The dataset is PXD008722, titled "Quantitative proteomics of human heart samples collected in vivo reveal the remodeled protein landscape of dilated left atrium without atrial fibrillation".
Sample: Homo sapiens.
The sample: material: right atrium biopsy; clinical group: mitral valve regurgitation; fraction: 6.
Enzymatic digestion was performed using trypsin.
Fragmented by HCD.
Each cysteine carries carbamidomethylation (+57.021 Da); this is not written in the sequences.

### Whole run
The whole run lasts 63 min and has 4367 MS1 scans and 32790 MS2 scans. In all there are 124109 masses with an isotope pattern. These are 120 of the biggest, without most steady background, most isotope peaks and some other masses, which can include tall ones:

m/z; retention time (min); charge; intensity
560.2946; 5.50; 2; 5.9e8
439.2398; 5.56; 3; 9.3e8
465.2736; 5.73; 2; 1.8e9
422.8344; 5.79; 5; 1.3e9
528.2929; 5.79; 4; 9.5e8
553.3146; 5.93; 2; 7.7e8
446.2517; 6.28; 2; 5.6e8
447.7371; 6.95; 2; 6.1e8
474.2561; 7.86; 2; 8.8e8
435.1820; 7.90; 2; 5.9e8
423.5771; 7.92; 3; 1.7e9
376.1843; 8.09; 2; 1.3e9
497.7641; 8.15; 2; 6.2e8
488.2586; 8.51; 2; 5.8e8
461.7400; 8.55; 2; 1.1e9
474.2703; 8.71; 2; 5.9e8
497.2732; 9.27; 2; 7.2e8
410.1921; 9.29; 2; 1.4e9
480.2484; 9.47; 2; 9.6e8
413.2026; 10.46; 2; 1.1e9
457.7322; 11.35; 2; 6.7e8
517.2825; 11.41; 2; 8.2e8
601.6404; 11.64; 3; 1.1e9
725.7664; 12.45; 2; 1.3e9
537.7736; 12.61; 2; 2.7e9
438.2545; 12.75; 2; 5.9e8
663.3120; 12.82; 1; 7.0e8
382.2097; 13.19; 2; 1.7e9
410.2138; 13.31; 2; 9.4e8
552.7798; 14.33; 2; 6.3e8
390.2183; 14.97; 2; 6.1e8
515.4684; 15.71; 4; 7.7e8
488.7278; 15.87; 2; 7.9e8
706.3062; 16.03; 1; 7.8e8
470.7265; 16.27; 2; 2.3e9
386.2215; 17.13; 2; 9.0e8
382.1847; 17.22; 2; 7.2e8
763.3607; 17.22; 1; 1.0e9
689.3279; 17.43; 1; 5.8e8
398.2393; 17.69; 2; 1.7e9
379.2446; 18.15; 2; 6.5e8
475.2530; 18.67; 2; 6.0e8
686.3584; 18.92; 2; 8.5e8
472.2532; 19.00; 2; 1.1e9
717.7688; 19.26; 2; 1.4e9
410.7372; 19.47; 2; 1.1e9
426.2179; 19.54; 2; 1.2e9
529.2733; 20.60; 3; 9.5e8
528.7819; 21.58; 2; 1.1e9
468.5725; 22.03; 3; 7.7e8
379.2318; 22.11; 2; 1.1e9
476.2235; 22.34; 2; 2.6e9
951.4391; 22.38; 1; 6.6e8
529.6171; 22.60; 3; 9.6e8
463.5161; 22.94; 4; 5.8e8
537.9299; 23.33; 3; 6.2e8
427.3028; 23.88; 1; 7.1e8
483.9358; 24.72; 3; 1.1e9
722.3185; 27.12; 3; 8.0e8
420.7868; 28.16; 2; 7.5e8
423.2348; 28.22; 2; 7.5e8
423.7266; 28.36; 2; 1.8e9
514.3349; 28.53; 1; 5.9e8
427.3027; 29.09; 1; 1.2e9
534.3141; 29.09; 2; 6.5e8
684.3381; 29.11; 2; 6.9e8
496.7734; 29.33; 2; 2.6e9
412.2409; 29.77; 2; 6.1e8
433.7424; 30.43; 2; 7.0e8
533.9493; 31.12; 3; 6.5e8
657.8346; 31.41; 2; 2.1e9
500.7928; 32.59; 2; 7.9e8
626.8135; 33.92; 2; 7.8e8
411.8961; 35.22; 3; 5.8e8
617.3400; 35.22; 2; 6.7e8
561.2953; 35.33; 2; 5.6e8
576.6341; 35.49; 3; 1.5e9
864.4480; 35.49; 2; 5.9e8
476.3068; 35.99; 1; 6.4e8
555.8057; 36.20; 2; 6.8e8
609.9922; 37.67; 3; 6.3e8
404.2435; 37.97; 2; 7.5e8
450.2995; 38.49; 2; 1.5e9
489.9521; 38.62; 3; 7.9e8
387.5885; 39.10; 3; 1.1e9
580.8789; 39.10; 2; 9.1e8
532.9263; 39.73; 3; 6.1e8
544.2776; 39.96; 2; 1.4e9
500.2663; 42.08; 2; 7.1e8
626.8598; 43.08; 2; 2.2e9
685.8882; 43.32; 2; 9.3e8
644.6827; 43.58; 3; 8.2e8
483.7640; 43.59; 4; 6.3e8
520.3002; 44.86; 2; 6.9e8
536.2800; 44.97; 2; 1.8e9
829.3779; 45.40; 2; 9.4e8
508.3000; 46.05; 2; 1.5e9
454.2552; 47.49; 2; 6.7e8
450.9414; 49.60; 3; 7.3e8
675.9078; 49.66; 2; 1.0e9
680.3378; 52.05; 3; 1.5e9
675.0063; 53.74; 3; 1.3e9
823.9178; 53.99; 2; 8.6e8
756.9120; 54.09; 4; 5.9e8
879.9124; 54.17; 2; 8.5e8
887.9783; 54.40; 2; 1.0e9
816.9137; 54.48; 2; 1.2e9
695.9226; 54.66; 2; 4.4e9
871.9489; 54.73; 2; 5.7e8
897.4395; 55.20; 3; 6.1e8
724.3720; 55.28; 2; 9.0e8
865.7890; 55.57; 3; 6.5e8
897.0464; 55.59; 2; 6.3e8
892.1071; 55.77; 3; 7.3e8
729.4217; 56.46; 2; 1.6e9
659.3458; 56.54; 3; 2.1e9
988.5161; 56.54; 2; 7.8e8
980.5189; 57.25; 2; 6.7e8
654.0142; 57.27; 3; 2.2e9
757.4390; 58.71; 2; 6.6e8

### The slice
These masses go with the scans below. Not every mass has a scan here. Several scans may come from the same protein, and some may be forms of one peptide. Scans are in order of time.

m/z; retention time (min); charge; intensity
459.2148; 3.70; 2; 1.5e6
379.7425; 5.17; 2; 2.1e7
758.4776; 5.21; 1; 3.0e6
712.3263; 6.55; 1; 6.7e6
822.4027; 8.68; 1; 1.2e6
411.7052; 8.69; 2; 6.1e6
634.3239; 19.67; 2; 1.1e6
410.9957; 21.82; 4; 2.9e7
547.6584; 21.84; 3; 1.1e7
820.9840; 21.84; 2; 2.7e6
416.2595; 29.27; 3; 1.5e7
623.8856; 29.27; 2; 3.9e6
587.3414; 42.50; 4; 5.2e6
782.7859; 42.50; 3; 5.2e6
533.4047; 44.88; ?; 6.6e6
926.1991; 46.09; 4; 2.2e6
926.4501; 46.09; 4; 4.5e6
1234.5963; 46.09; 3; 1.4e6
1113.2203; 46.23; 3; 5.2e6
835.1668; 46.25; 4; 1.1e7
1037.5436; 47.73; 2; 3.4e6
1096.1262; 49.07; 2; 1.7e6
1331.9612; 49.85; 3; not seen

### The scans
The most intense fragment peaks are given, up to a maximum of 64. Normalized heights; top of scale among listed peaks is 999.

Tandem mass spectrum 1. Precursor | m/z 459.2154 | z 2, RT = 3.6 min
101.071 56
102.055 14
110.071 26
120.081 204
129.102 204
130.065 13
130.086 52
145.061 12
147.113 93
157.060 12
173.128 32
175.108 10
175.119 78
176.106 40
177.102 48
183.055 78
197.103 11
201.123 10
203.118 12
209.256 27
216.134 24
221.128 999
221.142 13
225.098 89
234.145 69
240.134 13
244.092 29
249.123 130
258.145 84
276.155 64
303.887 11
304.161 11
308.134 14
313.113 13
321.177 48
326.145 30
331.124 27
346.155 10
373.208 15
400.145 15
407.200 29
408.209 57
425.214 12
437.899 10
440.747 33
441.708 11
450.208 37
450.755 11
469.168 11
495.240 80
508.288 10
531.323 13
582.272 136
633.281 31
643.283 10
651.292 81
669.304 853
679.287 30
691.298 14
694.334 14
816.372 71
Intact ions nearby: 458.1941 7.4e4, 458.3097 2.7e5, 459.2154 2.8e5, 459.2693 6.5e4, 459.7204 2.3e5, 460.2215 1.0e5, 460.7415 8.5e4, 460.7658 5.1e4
Assigned peaks: y1 +K 147.113 | y2 +S 234.145 | y3 +S 321.177 | y4 +S 408.209 | y5 +S 495.240 | y6 +S 582.272 | y7 +S 669.304 | y8 +F 816.372 | b2 +TF 249.123 | y1-H2O 129.102 | y1-NH3 130.086 | y2-H2O 216.134 | y7-H2O 651.292 | a2 221.128 | parent-H2O++ 450.208 | immonium F 120.081
Call: TFSSSSSSK (99%)

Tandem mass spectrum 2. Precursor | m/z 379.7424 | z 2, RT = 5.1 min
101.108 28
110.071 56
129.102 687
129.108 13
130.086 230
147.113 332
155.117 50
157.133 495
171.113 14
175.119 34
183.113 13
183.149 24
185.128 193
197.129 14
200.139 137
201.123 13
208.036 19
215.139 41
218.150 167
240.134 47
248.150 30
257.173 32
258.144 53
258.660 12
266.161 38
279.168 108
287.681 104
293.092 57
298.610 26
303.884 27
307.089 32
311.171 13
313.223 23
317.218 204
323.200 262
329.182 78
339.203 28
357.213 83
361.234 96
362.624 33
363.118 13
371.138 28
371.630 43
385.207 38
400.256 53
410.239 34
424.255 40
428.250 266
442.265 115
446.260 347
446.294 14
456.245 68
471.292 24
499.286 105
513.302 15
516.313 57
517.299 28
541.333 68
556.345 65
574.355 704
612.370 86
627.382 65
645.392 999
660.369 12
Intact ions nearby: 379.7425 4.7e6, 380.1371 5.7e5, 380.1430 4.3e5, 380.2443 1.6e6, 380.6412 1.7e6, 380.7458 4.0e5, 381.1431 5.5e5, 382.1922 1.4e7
Assigned peaks: y1 +K 147.113 | y2 +A 218.150 | y3 +V 317.218 | y4 +E 446.260 | y5 +K 574.355 | y5++ 287.681 | y6 +A 645.392 | y6++ 323.200 | b2 +LA 185.128 | b3 +K 313.223 | b4 +E 442.265 | b5 +V 541.333 | b6 +A 612.370 | y1-H2O 129.102 | y1-NH3 130.086 | y2-H2O 200.139 | y2-NH3 201.123 | y4-H2O 428.250 | y5-H2O 556.345 | y5-NH3++ 279.168 | y6-H2O 627.382 | b4-H2O 424.255 | a2 157.133 | int. VA 171.113 | int. KE-H2O 240.134 | int. KE 258.144 | int. AKE-H2O 311.171 | int. AKE 329.182 | int. KEV-H2O 339.203 | int. KEV 357.213 | immonium K 101.108
Call: LAKEVAK (99%)

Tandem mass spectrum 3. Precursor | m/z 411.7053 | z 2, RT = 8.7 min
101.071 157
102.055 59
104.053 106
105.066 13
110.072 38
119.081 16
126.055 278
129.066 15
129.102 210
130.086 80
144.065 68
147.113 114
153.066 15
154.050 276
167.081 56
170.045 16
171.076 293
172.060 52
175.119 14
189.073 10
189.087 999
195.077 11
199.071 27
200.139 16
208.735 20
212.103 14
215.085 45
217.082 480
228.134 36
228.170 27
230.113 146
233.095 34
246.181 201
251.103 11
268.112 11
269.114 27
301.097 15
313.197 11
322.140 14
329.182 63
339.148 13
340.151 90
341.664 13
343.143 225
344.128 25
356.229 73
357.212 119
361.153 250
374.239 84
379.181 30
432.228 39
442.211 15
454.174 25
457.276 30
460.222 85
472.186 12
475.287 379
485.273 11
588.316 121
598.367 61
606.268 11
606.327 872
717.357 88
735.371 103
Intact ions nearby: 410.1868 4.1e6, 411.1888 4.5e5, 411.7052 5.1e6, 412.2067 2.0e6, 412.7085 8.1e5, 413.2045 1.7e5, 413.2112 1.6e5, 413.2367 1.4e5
Assigned peaks: y1 +K 147.113 | y2 +V 246.181 | y3 +Q 374.239 | y4 +T 475.287 | y5 +M 606.327 | y6 +E 735.371 | b2 +SE 217.082 | y1-H2O 129.102 | y1-NH3 130.086 | y2-H2O 228.170 | y3-H2O 356.229 | y3-NH3 357.212 | y4-H2O 457.276 | y5-H2O 588.316 | y6-H2O 717.357 | b2-H2O 199.071 | a2 189.087 | int. QV-CO 200.139 | int. TQ-H2O 212.103 | int. MT-H2O 215.085 | int. QV 228.134 | int. TQ 230.113 | int. MT 233.095 | int. TQV 329.182 | int. MTQ-H2O 343.143 | int. MTQ 361.153 | int. MTQV 460.222 | immonium Q 101.071 | immonium E 102.055 | immonium M 104.053
Call: SEMTQVK (99%)

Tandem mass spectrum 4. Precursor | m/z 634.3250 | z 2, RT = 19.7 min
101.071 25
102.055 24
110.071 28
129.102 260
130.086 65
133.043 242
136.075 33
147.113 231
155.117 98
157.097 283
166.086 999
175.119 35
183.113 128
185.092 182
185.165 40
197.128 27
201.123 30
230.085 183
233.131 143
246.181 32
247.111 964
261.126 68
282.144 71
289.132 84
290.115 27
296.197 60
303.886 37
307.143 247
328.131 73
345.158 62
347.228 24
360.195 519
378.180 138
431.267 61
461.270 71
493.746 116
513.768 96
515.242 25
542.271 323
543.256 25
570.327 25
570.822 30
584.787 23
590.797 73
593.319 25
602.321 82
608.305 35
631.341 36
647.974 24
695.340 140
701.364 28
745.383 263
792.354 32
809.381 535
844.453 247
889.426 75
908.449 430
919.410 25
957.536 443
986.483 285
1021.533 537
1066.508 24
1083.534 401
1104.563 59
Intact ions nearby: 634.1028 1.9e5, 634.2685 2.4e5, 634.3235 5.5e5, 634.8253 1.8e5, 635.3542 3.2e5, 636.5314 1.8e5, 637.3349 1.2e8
Assigned peaks: y1 +K 147.113 | y2 +V 246.181 | y3 +T 347.228 | y4 +N 461.270 | y5 +M[Oxidation] 608.305 | y6 +S 695.340 | y7 +N 809.381 | y8 +V 908.449 | y9 +L 1021.533 | y10++ +M[Oxidation] 584.787 | b2 +VM[Oxidation] 247.111 | b3 +L 360.195 | y1-H2O 129.102 | y1-NH3 130.086 | y6-CH4SO 631.341 | y7-CH4SO 745.383 | y7-NH3 792.354 | y8-CH4SO 844.453 | y9-CH4SO 957.536 | y10-CH4SO 1104.563 | b2-CH4SO 183.113 | b3-CH4SO 296.197 | parent-CH4SO++ 602.321
Call: VM[Oxidation]LVNSM[Oxidation]NTVK (99%)

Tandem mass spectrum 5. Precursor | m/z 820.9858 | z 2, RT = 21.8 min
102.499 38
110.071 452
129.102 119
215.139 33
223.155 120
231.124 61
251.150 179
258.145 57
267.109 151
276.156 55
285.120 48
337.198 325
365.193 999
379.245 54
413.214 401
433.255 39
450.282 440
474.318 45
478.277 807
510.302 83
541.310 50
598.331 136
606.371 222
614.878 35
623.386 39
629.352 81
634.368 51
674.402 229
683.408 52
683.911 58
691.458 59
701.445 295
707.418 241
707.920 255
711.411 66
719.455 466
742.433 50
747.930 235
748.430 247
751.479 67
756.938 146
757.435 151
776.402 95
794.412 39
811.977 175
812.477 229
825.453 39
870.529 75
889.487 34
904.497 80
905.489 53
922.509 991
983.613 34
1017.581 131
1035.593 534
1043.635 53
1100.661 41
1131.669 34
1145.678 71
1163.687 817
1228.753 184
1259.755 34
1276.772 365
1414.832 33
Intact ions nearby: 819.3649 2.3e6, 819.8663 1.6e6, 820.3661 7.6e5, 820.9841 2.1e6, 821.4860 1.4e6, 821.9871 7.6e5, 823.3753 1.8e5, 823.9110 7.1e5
Assigned peaks: y2 +EK 276.156 | y3 +H 413.214 | y4 +K 541.310 | y5 +G 598.331 | y6 +L 711.411 | y7 +N 825.453 | y8 +P 922.509 | y9 +L 1035.593 | y10 +K 1163.687 | y11 +I 1276.772 | y12++ +H 707.418 | b4 365.193 | b5 +I 478.277 | b6 +K 606.371 | b7 +L 719.455 | b10 +PNL 1043.635 | b11 +G 1100.661 | b12 +K 1228.753 | b12++ 614.878 | b13++ +H 683.408 | b14++ +E 747.930 | y1-H2O 129.102 | y2-H2O 258.145 | y8-H2O 904.497 | y8-NH3 905.489 | y9-H2O 1017.581 | y10-H2O 1145.678 | y11-NH3 1259.755 | b7-H2O 701.445 | b13-H2O++ 674.402 | a4 337.198 | a5 450.282 | a7 691.458 | parent-H2O++ 811.977 | int. HI-CO 223.155 | int. HI 251.150 | int. HE 267.109 | int. HIK 379.245 | int. PNLGK 510.302 | immonium H 110.071 | b13++ isotope 683.911 | y12++ isotope 707.920 | b14++ isotope 748.430 | parent-H2O++ isotope 812.477
Call: AGVHIKLPNLGKHEK (99%)

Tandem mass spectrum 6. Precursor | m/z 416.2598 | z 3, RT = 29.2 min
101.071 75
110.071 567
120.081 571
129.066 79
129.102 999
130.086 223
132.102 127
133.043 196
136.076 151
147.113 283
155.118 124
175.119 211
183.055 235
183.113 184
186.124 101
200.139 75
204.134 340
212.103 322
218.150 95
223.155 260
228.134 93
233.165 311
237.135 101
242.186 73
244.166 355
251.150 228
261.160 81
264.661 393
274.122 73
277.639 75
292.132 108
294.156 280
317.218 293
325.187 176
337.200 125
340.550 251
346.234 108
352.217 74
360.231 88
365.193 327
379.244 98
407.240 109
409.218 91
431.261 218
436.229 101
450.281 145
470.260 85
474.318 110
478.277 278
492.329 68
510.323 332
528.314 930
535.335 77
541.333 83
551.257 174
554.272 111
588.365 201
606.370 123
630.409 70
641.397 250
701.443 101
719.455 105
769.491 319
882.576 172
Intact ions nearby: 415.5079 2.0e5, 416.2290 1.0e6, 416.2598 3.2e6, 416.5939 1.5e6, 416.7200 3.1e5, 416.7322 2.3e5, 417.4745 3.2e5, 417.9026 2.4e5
Relative to scan 5, this peptide measures about 394.20 Da lighter. The peaks in common include scan 5's b4, b5, b6 and b7. Shifted by that mass: scan 5's y4 to 147.113 (y1 here), y5 to 204.134 (y2 here), y6 to 317.218 (y3 here), y7 to 431.261 (y4 here), y8 to 528.314 (y5 here).
Assigned peaks: y1 +K 147.113 | y2 +G 204.134 | y3 +L 317.218 | y4 +N 431.261 | y5 +P 528.314 | y5++ 264.661 | y6 +L 641.397 | y7 +K 769.491 | y8 +I 882.576 | y9++ +H 510.323 | y9+++ 340.550 | y11++ +GV 588.365 | b2 +AG 129.066 | b3 +V 228.134 | b4 +H 365.193 | b5 +I 478.277 | b6 +K 606.370 | b7 +L 719.455 | b7++ 360.231 | y1-H2O 129.102 | y1-NH3 130.086 | y2-H2O 186.124 | b7-H2O 701.443 | a2 101.071 | a3 200.139 | a4 337.200 | a5 450.281 | int. PN 212.103 | int. HI-CO 223.155 | int. VH 237.135 | int. IK 242.186 | int. HI 251.150 | int. GVH 294.156 | int. LPN 325.187 | int. HIK 379.244 | int. GVHI 407.240 | int. HIKL 492.329 | immonium H 110.071
Call: AGVHIKLPNLGK (99%)

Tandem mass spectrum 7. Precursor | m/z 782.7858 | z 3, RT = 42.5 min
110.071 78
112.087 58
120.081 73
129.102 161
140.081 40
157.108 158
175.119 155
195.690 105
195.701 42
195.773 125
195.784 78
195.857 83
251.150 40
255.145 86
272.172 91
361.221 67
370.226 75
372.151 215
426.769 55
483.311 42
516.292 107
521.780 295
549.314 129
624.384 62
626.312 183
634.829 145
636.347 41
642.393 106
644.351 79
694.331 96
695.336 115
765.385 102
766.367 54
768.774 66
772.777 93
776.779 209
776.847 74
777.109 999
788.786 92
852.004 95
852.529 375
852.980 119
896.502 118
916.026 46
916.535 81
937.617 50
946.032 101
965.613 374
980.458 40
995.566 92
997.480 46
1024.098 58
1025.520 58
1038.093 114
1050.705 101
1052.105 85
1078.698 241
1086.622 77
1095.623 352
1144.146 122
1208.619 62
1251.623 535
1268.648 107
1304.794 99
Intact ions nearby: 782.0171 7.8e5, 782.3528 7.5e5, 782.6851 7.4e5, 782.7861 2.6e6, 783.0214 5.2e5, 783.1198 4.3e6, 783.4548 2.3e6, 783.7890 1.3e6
Assigned peaks: y1 +R 175.119 | y2 +P 272.172 | y4 +PF 516.292 | y5 +Q 644.351 | y8++ +NQR 521.780 | y10 +PE 1268.648 | y10++ 634.829 | y14++ 852.980 | y15++ +S 896.502 | y16++ +V 946.032 | y17++ +V 995.566 | y18++ +I 1052.105 | y19++ +S 1095.623 | b6 642.393 | b7++ +P 370.226 | b8 +I 852.529 | b8++ 426.769 | b9 +L 965.613 | b9++ 483.311 | b10 +I 1078.698 | b12 +PE 1304.794 | b15++ +NQR 852.004 | b16++ +Q 916.026 | b18++ +PF 1038.093 | b19++ +P 1086.622 | y1-H2O 157.108 | y2-NH3 255.145 | y8-NH3 1025.520 | y10-NH3 1251.623 | y10-NH3++ 626.312 | b6-H2O 624.384 | b7-H2O++ 361.221 | a9 937.617 | a10 1050.705 | parent-H2O+++ 776.779 | parent-NH3+++ 777.109 | int. ENQ 372.151 | immonium R-NH3 112.087 | immonium F 120.081 | b16++ isotope 916.535
Call: RSIVVSPILIPENQRQPFPR (99%)

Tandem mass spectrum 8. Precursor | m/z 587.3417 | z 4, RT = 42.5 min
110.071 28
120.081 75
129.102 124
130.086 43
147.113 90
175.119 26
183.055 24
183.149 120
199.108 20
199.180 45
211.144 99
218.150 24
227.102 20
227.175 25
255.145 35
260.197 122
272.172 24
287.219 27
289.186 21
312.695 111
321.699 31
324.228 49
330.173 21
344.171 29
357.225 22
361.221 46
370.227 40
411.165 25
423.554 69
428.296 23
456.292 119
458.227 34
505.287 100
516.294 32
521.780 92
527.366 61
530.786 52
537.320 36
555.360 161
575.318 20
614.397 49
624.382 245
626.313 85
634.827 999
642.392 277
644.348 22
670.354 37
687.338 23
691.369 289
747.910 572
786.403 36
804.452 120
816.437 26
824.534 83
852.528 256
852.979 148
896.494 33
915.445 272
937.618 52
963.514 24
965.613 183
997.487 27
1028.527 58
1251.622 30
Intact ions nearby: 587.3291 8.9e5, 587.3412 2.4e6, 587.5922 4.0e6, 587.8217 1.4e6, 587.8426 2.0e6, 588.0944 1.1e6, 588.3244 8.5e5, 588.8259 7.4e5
Same neutral mass as scan 7, at another charge and at about the same time. Recurring here: scan 7's y1, y2, y4, y5, y8++, y10++, y14++ and y15++.
Assigned peaks: y1 +R 175.119 | y2 +P 272.172 | y4 +PF 516.294 | y5 +Q 644.348 | y8++ +NQR 521.780 | y10++ +PE 634.827 | y10+++ 423.554 | y11++ +I 691.369 | y12++ +L 747.910 | y13++ +I 804.452 | y14++ +P 852.979 | y15++ +S 896.494 | b3 +RSI 357.225 | b4 +V 456.292 | b5 +V 555.360 | b6 +S 642.392 | b6++ 321.699 | b7++ +P 370.227 | b8 +I 852.528 | b9 +L 965.613 | y2-NH3 255.145 | y10-NH3 1251.622 | y10-NH3++ 626.313 | b6-H2O 624.382 | b6-H2O++ 312.695 | b7-H2O++ 361.221 | a4 428.296 | a5 527.366 | a6 614.397 | a8 824.534 | a9 937.618 | int. PI-CO 183.149 | int. PE-CO 199.108 | int. IL-CO 199.180 | int. PI 211.144 | int. PE 227.102 | int. IL 227.175 | int. PIL 324.228 | immonium F 120.081
Call: RSIVVSPILIPENQRQPFPR (99%)

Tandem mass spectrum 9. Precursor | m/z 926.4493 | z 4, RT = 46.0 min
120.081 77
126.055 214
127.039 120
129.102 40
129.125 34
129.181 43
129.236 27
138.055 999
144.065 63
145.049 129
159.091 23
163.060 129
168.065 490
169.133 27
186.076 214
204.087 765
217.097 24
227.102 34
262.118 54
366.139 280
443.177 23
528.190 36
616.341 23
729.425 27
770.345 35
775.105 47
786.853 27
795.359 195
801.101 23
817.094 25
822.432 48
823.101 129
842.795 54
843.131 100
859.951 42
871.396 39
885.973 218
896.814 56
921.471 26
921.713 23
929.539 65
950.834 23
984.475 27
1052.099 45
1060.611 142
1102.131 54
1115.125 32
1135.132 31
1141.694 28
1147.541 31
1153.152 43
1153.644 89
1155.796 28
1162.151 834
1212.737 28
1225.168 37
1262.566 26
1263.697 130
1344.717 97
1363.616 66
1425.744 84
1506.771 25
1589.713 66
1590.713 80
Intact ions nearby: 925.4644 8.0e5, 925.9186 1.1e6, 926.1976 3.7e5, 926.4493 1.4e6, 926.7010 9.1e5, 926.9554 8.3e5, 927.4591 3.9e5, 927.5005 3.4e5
Assigned peaks: y5 616.341 | y6 +L 729.425 | y8 +SL 929.539 | y10 +LV 1141.694 | y11 +A 1212.737 | y1-H2O 129.102 | HexNAc fragment oxonium 138.055 | HexNAc fragment oxonium 144.065 | HexNAc-2H2O oxonium 168.065 | HexNAc-H2O oxonium 186.076 | HexNAc oxonium 204.087 | HexHexNAc oxonium 366.139 | Hex2HexNAc oxonium 528.190 | Y1+++ 775.105 | Y2+++ 842.795 | Y3+++ 896.814 | Y4+++ 950.834 | Y0++ 1060.611 | Y1++ 1162.151 | Y2++ 1263.697 | Y3++ 1344.717 | Y4++ 1425.744 | Y5++ 1506.771 | Y2+++ isotope 843.131
Call: ISKIN[Glycan:HexNAc3Hex6]NTHALVSLLQNLNK isolated at M+1 (90%)

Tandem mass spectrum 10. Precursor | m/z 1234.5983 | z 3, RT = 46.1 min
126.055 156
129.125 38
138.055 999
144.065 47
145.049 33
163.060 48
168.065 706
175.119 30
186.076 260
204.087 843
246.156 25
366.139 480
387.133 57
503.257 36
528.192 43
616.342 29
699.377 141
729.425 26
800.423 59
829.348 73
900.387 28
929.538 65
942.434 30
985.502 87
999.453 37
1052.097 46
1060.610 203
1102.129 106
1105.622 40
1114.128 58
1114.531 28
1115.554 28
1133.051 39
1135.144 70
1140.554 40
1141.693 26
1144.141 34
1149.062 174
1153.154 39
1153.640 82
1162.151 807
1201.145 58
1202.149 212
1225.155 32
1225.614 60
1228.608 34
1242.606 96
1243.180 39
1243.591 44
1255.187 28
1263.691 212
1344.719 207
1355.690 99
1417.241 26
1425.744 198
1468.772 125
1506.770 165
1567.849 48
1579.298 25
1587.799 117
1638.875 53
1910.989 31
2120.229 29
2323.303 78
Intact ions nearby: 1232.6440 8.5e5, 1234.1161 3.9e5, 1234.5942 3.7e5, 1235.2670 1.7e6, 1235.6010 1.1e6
Assigned peaks: y5 616.342 | y6 +L 729.425 | y8 +SL 929.538 | y10 +LV 1141.693 | HexNAc fragment oxonium 138.055 | HexNAc fragment oxonium 144.065 | HexNAc-2H2O oxonium 168.065 | HexNAc-H2O oxonium 186.076 | HexNAc oxonium 204.087 | HexHexNAc oxonium 366.139 | Hex2HexNAc oxonium 528.192 | Y0++ 1060.610 | Y1++ 1162.151 | Y2++ 1263.691 | Y3++ 1344.719 | Y4++ 1425.744 | Y5++ 1506.770 | Y0 2120.229 | Y1 2323.303
Call: ISKIN[Glycan:HexNAc3Hex6]NTHALVSLLQNLNK (90%)

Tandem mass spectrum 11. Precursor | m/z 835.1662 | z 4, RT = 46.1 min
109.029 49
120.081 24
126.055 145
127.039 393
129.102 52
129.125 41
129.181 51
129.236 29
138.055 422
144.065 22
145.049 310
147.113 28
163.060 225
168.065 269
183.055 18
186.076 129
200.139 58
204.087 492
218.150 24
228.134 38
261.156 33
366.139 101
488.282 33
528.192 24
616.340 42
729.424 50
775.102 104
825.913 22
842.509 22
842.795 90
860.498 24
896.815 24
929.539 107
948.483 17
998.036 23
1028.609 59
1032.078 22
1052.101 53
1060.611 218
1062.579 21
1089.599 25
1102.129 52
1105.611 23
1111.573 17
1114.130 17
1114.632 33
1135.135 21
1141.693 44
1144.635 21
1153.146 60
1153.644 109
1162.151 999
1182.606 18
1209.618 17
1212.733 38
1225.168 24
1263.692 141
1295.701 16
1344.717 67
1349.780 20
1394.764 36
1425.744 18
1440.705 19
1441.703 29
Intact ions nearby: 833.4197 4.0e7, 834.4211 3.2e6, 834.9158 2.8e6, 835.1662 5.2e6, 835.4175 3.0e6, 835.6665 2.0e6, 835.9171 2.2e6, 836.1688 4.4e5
Assigned peaks: y1 +K 147.113 | y2 +N 261.156 | y4 +NL 488.282 | y5 +Q 616.340 | y6 +L 729.424 | y7 +L 842.509 | y8 +S 929.539 | y9 +V 1028.609 | y10 +L 1141.693 | y11 +A 1212.733 | y12 +H 1349.780 | y1-H2O 129.102 | HexNAc fragment oxonium 138.055 | HexNAc fragment oxonium 144.065 | HexNAc-2H2O oxonium 168.065 | HexNAc-H2O oxonium 186.076 | HexNAc oxonium 204.087 | HexHexNAc oxonium 366.139 | Hex2HexNAc oxonium 528.192 | Y1+++ 775.102 | Y2+++ 842.795 | Y3+++ 896.815 | Y0++ 1060.611 | Y1++ 1162.151 | Y2++ 1263.692 | Y3++ 1344.717 | Y4++ 1425.744 | int. IN-CO 200.139 | int. IN 228.134
Call: ISKIN[Glycan:HexNAc2Hex5]NTHALVSLLQNLNK isolated at M+1 (90%)

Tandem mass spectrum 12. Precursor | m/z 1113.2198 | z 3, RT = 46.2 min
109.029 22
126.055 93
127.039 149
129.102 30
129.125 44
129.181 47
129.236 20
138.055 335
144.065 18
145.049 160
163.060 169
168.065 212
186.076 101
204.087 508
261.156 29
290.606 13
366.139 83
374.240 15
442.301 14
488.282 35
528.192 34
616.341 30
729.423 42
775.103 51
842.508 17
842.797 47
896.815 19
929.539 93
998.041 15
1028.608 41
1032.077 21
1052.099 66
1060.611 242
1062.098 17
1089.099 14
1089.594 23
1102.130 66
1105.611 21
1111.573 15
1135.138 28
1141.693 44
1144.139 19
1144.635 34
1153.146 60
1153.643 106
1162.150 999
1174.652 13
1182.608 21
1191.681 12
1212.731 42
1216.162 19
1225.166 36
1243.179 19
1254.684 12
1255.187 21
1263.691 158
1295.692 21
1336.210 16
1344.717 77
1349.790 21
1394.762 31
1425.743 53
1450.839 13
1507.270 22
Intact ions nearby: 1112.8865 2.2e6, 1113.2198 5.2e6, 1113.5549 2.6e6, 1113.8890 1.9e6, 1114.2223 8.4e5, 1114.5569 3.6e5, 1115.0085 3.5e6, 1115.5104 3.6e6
Assigned peaks: y2 +NK 261.156 | y3 +L 374.240 | y4 +N 488.282 | y5 +Q 616.341 | y6 +L 729.423 | y7 +L 842.508 | y8 +S 929.539 | y9 +V 1028.608 | y10 +L 1141.693 | y11 +A 1212.731 | y12 +H 1349.790 | y13 +T 1450.839 | b4 442.301 | b11 1191.681 | y1-H2O 129.102 | b11-NH3 1174.652 | HexNAc fragment oxonium 138.055 | HexNAc fragment oxonium 144.065 | HexNAc-2H2O oxonium 168.065 | HexNAc-H2O oxonium 186.076 | HexNAc oxonium 204.087 | HexHexNAc oxonium 366.139 | Hex2HexNAc oxonium 528.192 | Y1+++ 775.103 | Y2+++ 842.797 | Y3+++ 896.815 | Y0++ 1060.611 | Y1++ 1162.150 | Y2++ 1263.691 | Y3++ 1344.717 | Y4++ 1425.743
Call: ISKIN[Glycan:HexNAc2Hex5]NTHALVSLLQNLNK isolated at M+1 (90%)

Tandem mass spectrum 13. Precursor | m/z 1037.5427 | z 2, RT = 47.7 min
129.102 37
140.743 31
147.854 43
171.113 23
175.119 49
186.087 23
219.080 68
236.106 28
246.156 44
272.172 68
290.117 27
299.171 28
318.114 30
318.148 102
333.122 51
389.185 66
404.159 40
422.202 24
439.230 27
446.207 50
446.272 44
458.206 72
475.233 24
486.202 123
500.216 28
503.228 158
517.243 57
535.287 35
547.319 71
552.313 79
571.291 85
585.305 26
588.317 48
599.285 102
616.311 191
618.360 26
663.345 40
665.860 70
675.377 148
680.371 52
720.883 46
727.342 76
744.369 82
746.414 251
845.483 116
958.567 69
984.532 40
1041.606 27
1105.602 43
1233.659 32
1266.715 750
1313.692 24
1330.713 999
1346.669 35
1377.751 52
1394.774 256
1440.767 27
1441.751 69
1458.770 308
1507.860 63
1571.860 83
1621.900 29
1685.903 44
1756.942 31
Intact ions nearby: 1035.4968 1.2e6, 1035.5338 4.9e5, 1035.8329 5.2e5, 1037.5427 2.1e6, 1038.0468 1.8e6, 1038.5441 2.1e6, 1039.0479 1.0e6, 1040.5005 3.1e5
Assigned peaks: y1 +R 175.119 | y2 +A 246.156 | y4 +SI 446.272 | y5 +T 547.319 | y6 +A 618.360 | y7 +G 675.377 | y8 +A 746.414 | y9 +V 845.483 | y10 +L 958.567 | y11 +M[Oxidation] 1105.602 | y12 +Q 1233.659 | y13 +P 1330.713 | y13++ 665.860 | y14 +Q 1458.770 | y15 +I 1571.860 | y16 +N 1685.903 | y17 +A 1756.942 | b2 +VA 171.113 | b3 +M[Oxidation] 318.148 | b4 +A 389.185 | b5 +N 503.228 | b6 +I 616.311 | b7 +Q 744.369 | y11-CH4SO 1041.606 | y13-CH4SO 1266.715 | y13-NH3 1313.692 | y14-CH4SO 1394.774 | y14-H2O 1440.767 | y14-NH3 1441.751 | y14-H2O++ 720.883 | y15-CH4SO 1507.860 | y16-CH4SO 1621.900 | b5-CH4SO 439.230 | b5-NH3 486.202 | b6-CH4SO 552.313 | b6-NH3 599.285 | b7-CH4SO 680.371 | b7-NH3 727.342 | a5 475.233 | a6 588.317 | int. AN 186.087 | int. AM[Oxidation] 219.080 | int. AM[Oxidation]A 290.117 | int. ANI 299.171 | int. M[Oxidation]AN 333.122 | int. AM[Oxidation]AN 404.159 | int. M[Oxidation]ANI 446.207 | int. PQM[Oxidation]LV 585.305
Call: VAM[Oxidation]ANIQPQM[Oxidation]LVAGATSIAR (99%)

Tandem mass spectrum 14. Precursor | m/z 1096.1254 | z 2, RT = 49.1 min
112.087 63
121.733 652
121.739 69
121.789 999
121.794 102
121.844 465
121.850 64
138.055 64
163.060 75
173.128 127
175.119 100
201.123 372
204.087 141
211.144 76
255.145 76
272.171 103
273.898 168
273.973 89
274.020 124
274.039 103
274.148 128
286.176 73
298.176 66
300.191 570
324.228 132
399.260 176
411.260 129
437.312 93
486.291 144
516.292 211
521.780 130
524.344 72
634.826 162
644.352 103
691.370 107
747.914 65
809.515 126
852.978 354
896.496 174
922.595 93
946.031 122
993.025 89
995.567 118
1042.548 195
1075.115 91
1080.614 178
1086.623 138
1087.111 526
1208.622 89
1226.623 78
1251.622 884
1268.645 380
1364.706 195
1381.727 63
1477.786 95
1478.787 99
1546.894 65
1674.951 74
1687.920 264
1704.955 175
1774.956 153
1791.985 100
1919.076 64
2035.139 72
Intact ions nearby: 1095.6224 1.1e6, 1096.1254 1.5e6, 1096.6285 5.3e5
Assigned peaks: y1 +R 175.119 | y2 +P 272.171 | y4 +PF 516.292 | y5 +Q 644.352 | y8 +NQR 1042.548 | y10 +PE 1268.645 | y10++ 634.826 | y11 +I 1381.727 | y11++ 691.370 | y12++ +L 747.914 | y14 +PI 1704.955 | y14++ 852.978 | y15 +S 1791.985 | y15++ 896.496 | y16++ +V 946.031 | y17++ +V 995.567 | b2 +SI 201.123 | b3 +V 300.191 | b4 +V 399.260 | b5 +S 486.291 | b8 +PIL 809.515 | b9 +I 922.595 | b14 1546.894 | b15 +Q 1674.951 | b17 +PF 1919.076 | y2-NH3 255.145 | y10-NH3 1251.622 | y11-NH3 1364.706 | y12-NH3 1477.786 | y14-NH3 1687.920 | y15-NH3 1774.956 | a2 173.128 | parent-H2O++ 1086.623 | parent-NH3++ 1087.111 | int. PI 211.144 | int. VVS 286.176 | int. SPI 298.176 | int. PIL 324.228 | int. SPIL 411.260 | int. PILI 437.312 | immonium R-NH3 112.087 | y12-NH3 isotope 1478.787
Call: SIVVSPILIPENQRQPFPR isolated at M+1 (99%)

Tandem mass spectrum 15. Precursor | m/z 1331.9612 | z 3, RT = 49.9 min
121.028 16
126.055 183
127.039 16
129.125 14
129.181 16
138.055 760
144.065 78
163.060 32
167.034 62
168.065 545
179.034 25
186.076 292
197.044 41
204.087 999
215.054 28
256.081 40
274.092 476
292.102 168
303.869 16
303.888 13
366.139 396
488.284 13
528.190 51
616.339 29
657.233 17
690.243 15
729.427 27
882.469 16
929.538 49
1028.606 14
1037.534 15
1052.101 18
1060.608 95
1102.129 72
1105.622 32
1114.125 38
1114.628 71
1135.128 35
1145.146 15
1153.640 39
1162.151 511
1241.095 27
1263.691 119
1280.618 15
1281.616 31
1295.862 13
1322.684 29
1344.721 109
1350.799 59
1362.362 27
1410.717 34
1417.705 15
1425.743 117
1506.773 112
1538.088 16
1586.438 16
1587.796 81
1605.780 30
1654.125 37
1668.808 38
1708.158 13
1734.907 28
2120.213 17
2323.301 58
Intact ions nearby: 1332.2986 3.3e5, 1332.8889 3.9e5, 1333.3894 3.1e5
Assigned peaks: y4 488.284 | y5 +Q 616.339 | y6 +L 729.427 | y8 +SL 929.538 | y9 +V 1028.606 | HexNAc fragment oxonium 138.055 | HexNAc fragment oxonium 144.065 | HexNAc-2H2O oxonium 168.065 | HexNAc-H2O oxonium 186.076 | HexNAc oxonium 204.087 | NeuAc-H2O oxonium 274.092 | NeuAc oxonium 292.102 | HexHexNAc oxonium 366.139 | Hex2HexNAc oxonium 528.190 | HexHexNAcNeuAc oxonium 657.233 | Y0++ 1060.608 | Y1++ 1162.151 | Y2++ 1263.691 | Y3++ 1344.721 | Y4++ 1425.743 | Y5++ 1506.773 | Y0 2120.213 | Y1 2323.301
Call: ISKIN[Glycan:HexNAc3Hex6NeuAc1]NTHALVSLLQNLNK isolated at M+1 (90%)

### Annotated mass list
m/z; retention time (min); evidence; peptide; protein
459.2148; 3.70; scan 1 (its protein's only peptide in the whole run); TFSSSSSSK; SMTN (rests on one peptide)
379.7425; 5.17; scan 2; LAKEVAK; VCL
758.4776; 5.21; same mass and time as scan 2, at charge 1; LAKEVAK; VCL
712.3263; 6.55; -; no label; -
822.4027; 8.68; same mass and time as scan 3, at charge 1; SEMTQVK; SUOX
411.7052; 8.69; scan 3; SEMTQVK; SUOX
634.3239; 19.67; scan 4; VM[Oxidation]LVNSM[Oxidation]NTVK; VCL
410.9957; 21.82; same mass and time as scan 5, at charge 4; AGVHIKLPNLGKHEK; CKB
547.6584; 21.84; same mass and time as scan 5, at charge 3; AGVHIKLPNLGKHEK; CKB
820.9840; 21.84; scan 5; AGVHIKLPNLGKHEK; CKB
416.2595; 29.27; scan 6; AGVHIKLPNLGK; CKB
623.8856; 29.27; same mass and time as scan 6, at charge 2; AGVHIKLPNLGK; CKB
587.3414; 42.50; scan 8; RSIVVSPILIPENQRQPFPR; CDH13
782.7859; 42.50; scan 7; RSIVVSPILIPENQRQPFPR; CDH13
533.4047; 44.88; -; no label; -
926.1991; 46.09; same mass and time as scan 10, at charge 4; ISKIN[Glycan:HexNAc3Hex6]NTHALVSLLQNLNK; CDH13
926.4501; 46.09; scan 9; ISKIN[Glycan:HexNAc3Hex6]NTHALVSLLQNLNK isolated at M+1; CDH13
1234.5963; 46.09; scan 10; ISKIN[Glycan:HexNAc3Hex6]NTHALVSLLQNLNK; CDH13
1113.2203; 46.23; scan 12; ISKIN[Glycan:HexNAc2Hex5]NTHALVSLLQNLNK isolated at M+1; CDH13
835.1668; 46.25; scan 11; ISKIN[Glycan:HexNAc2Hex5]NTHALVSLLQNLNK isolated at M+1; CDH13
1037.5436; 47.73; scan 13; VAM[Oxidation]ANIQPQM[Oxidation]LVAGATSIAR; VCL
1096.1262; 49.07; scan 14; SIVVSPILIPENQRQPFPR isolated at M+1; CDH13
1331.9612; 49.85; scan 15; ISKIN[Glycan:HexNAc3Hex6NeuAc1]NTHALVSLLQNLNK isolated at M+1; CDH13

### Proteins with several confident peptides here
- Scans 2, 4 and 13: 3 peptides of Vinculin (VCL, P18206). These scans cover residues 189-199, 739-758 and 1032-1038 of its 1134 residues.
- Scans 5 and 6: 2 peptides of Creatine kinase B-type (CKB, P12277). These scans cover residues 293-307 of its 381 residues.
- Scans 7, 8, 9, 10, 11, 12, 14 and 15: 3 peptides of Cadherin-13 (CDH13, P55290). These scans cover residues 138-157 and 634-652 of its 713 residues.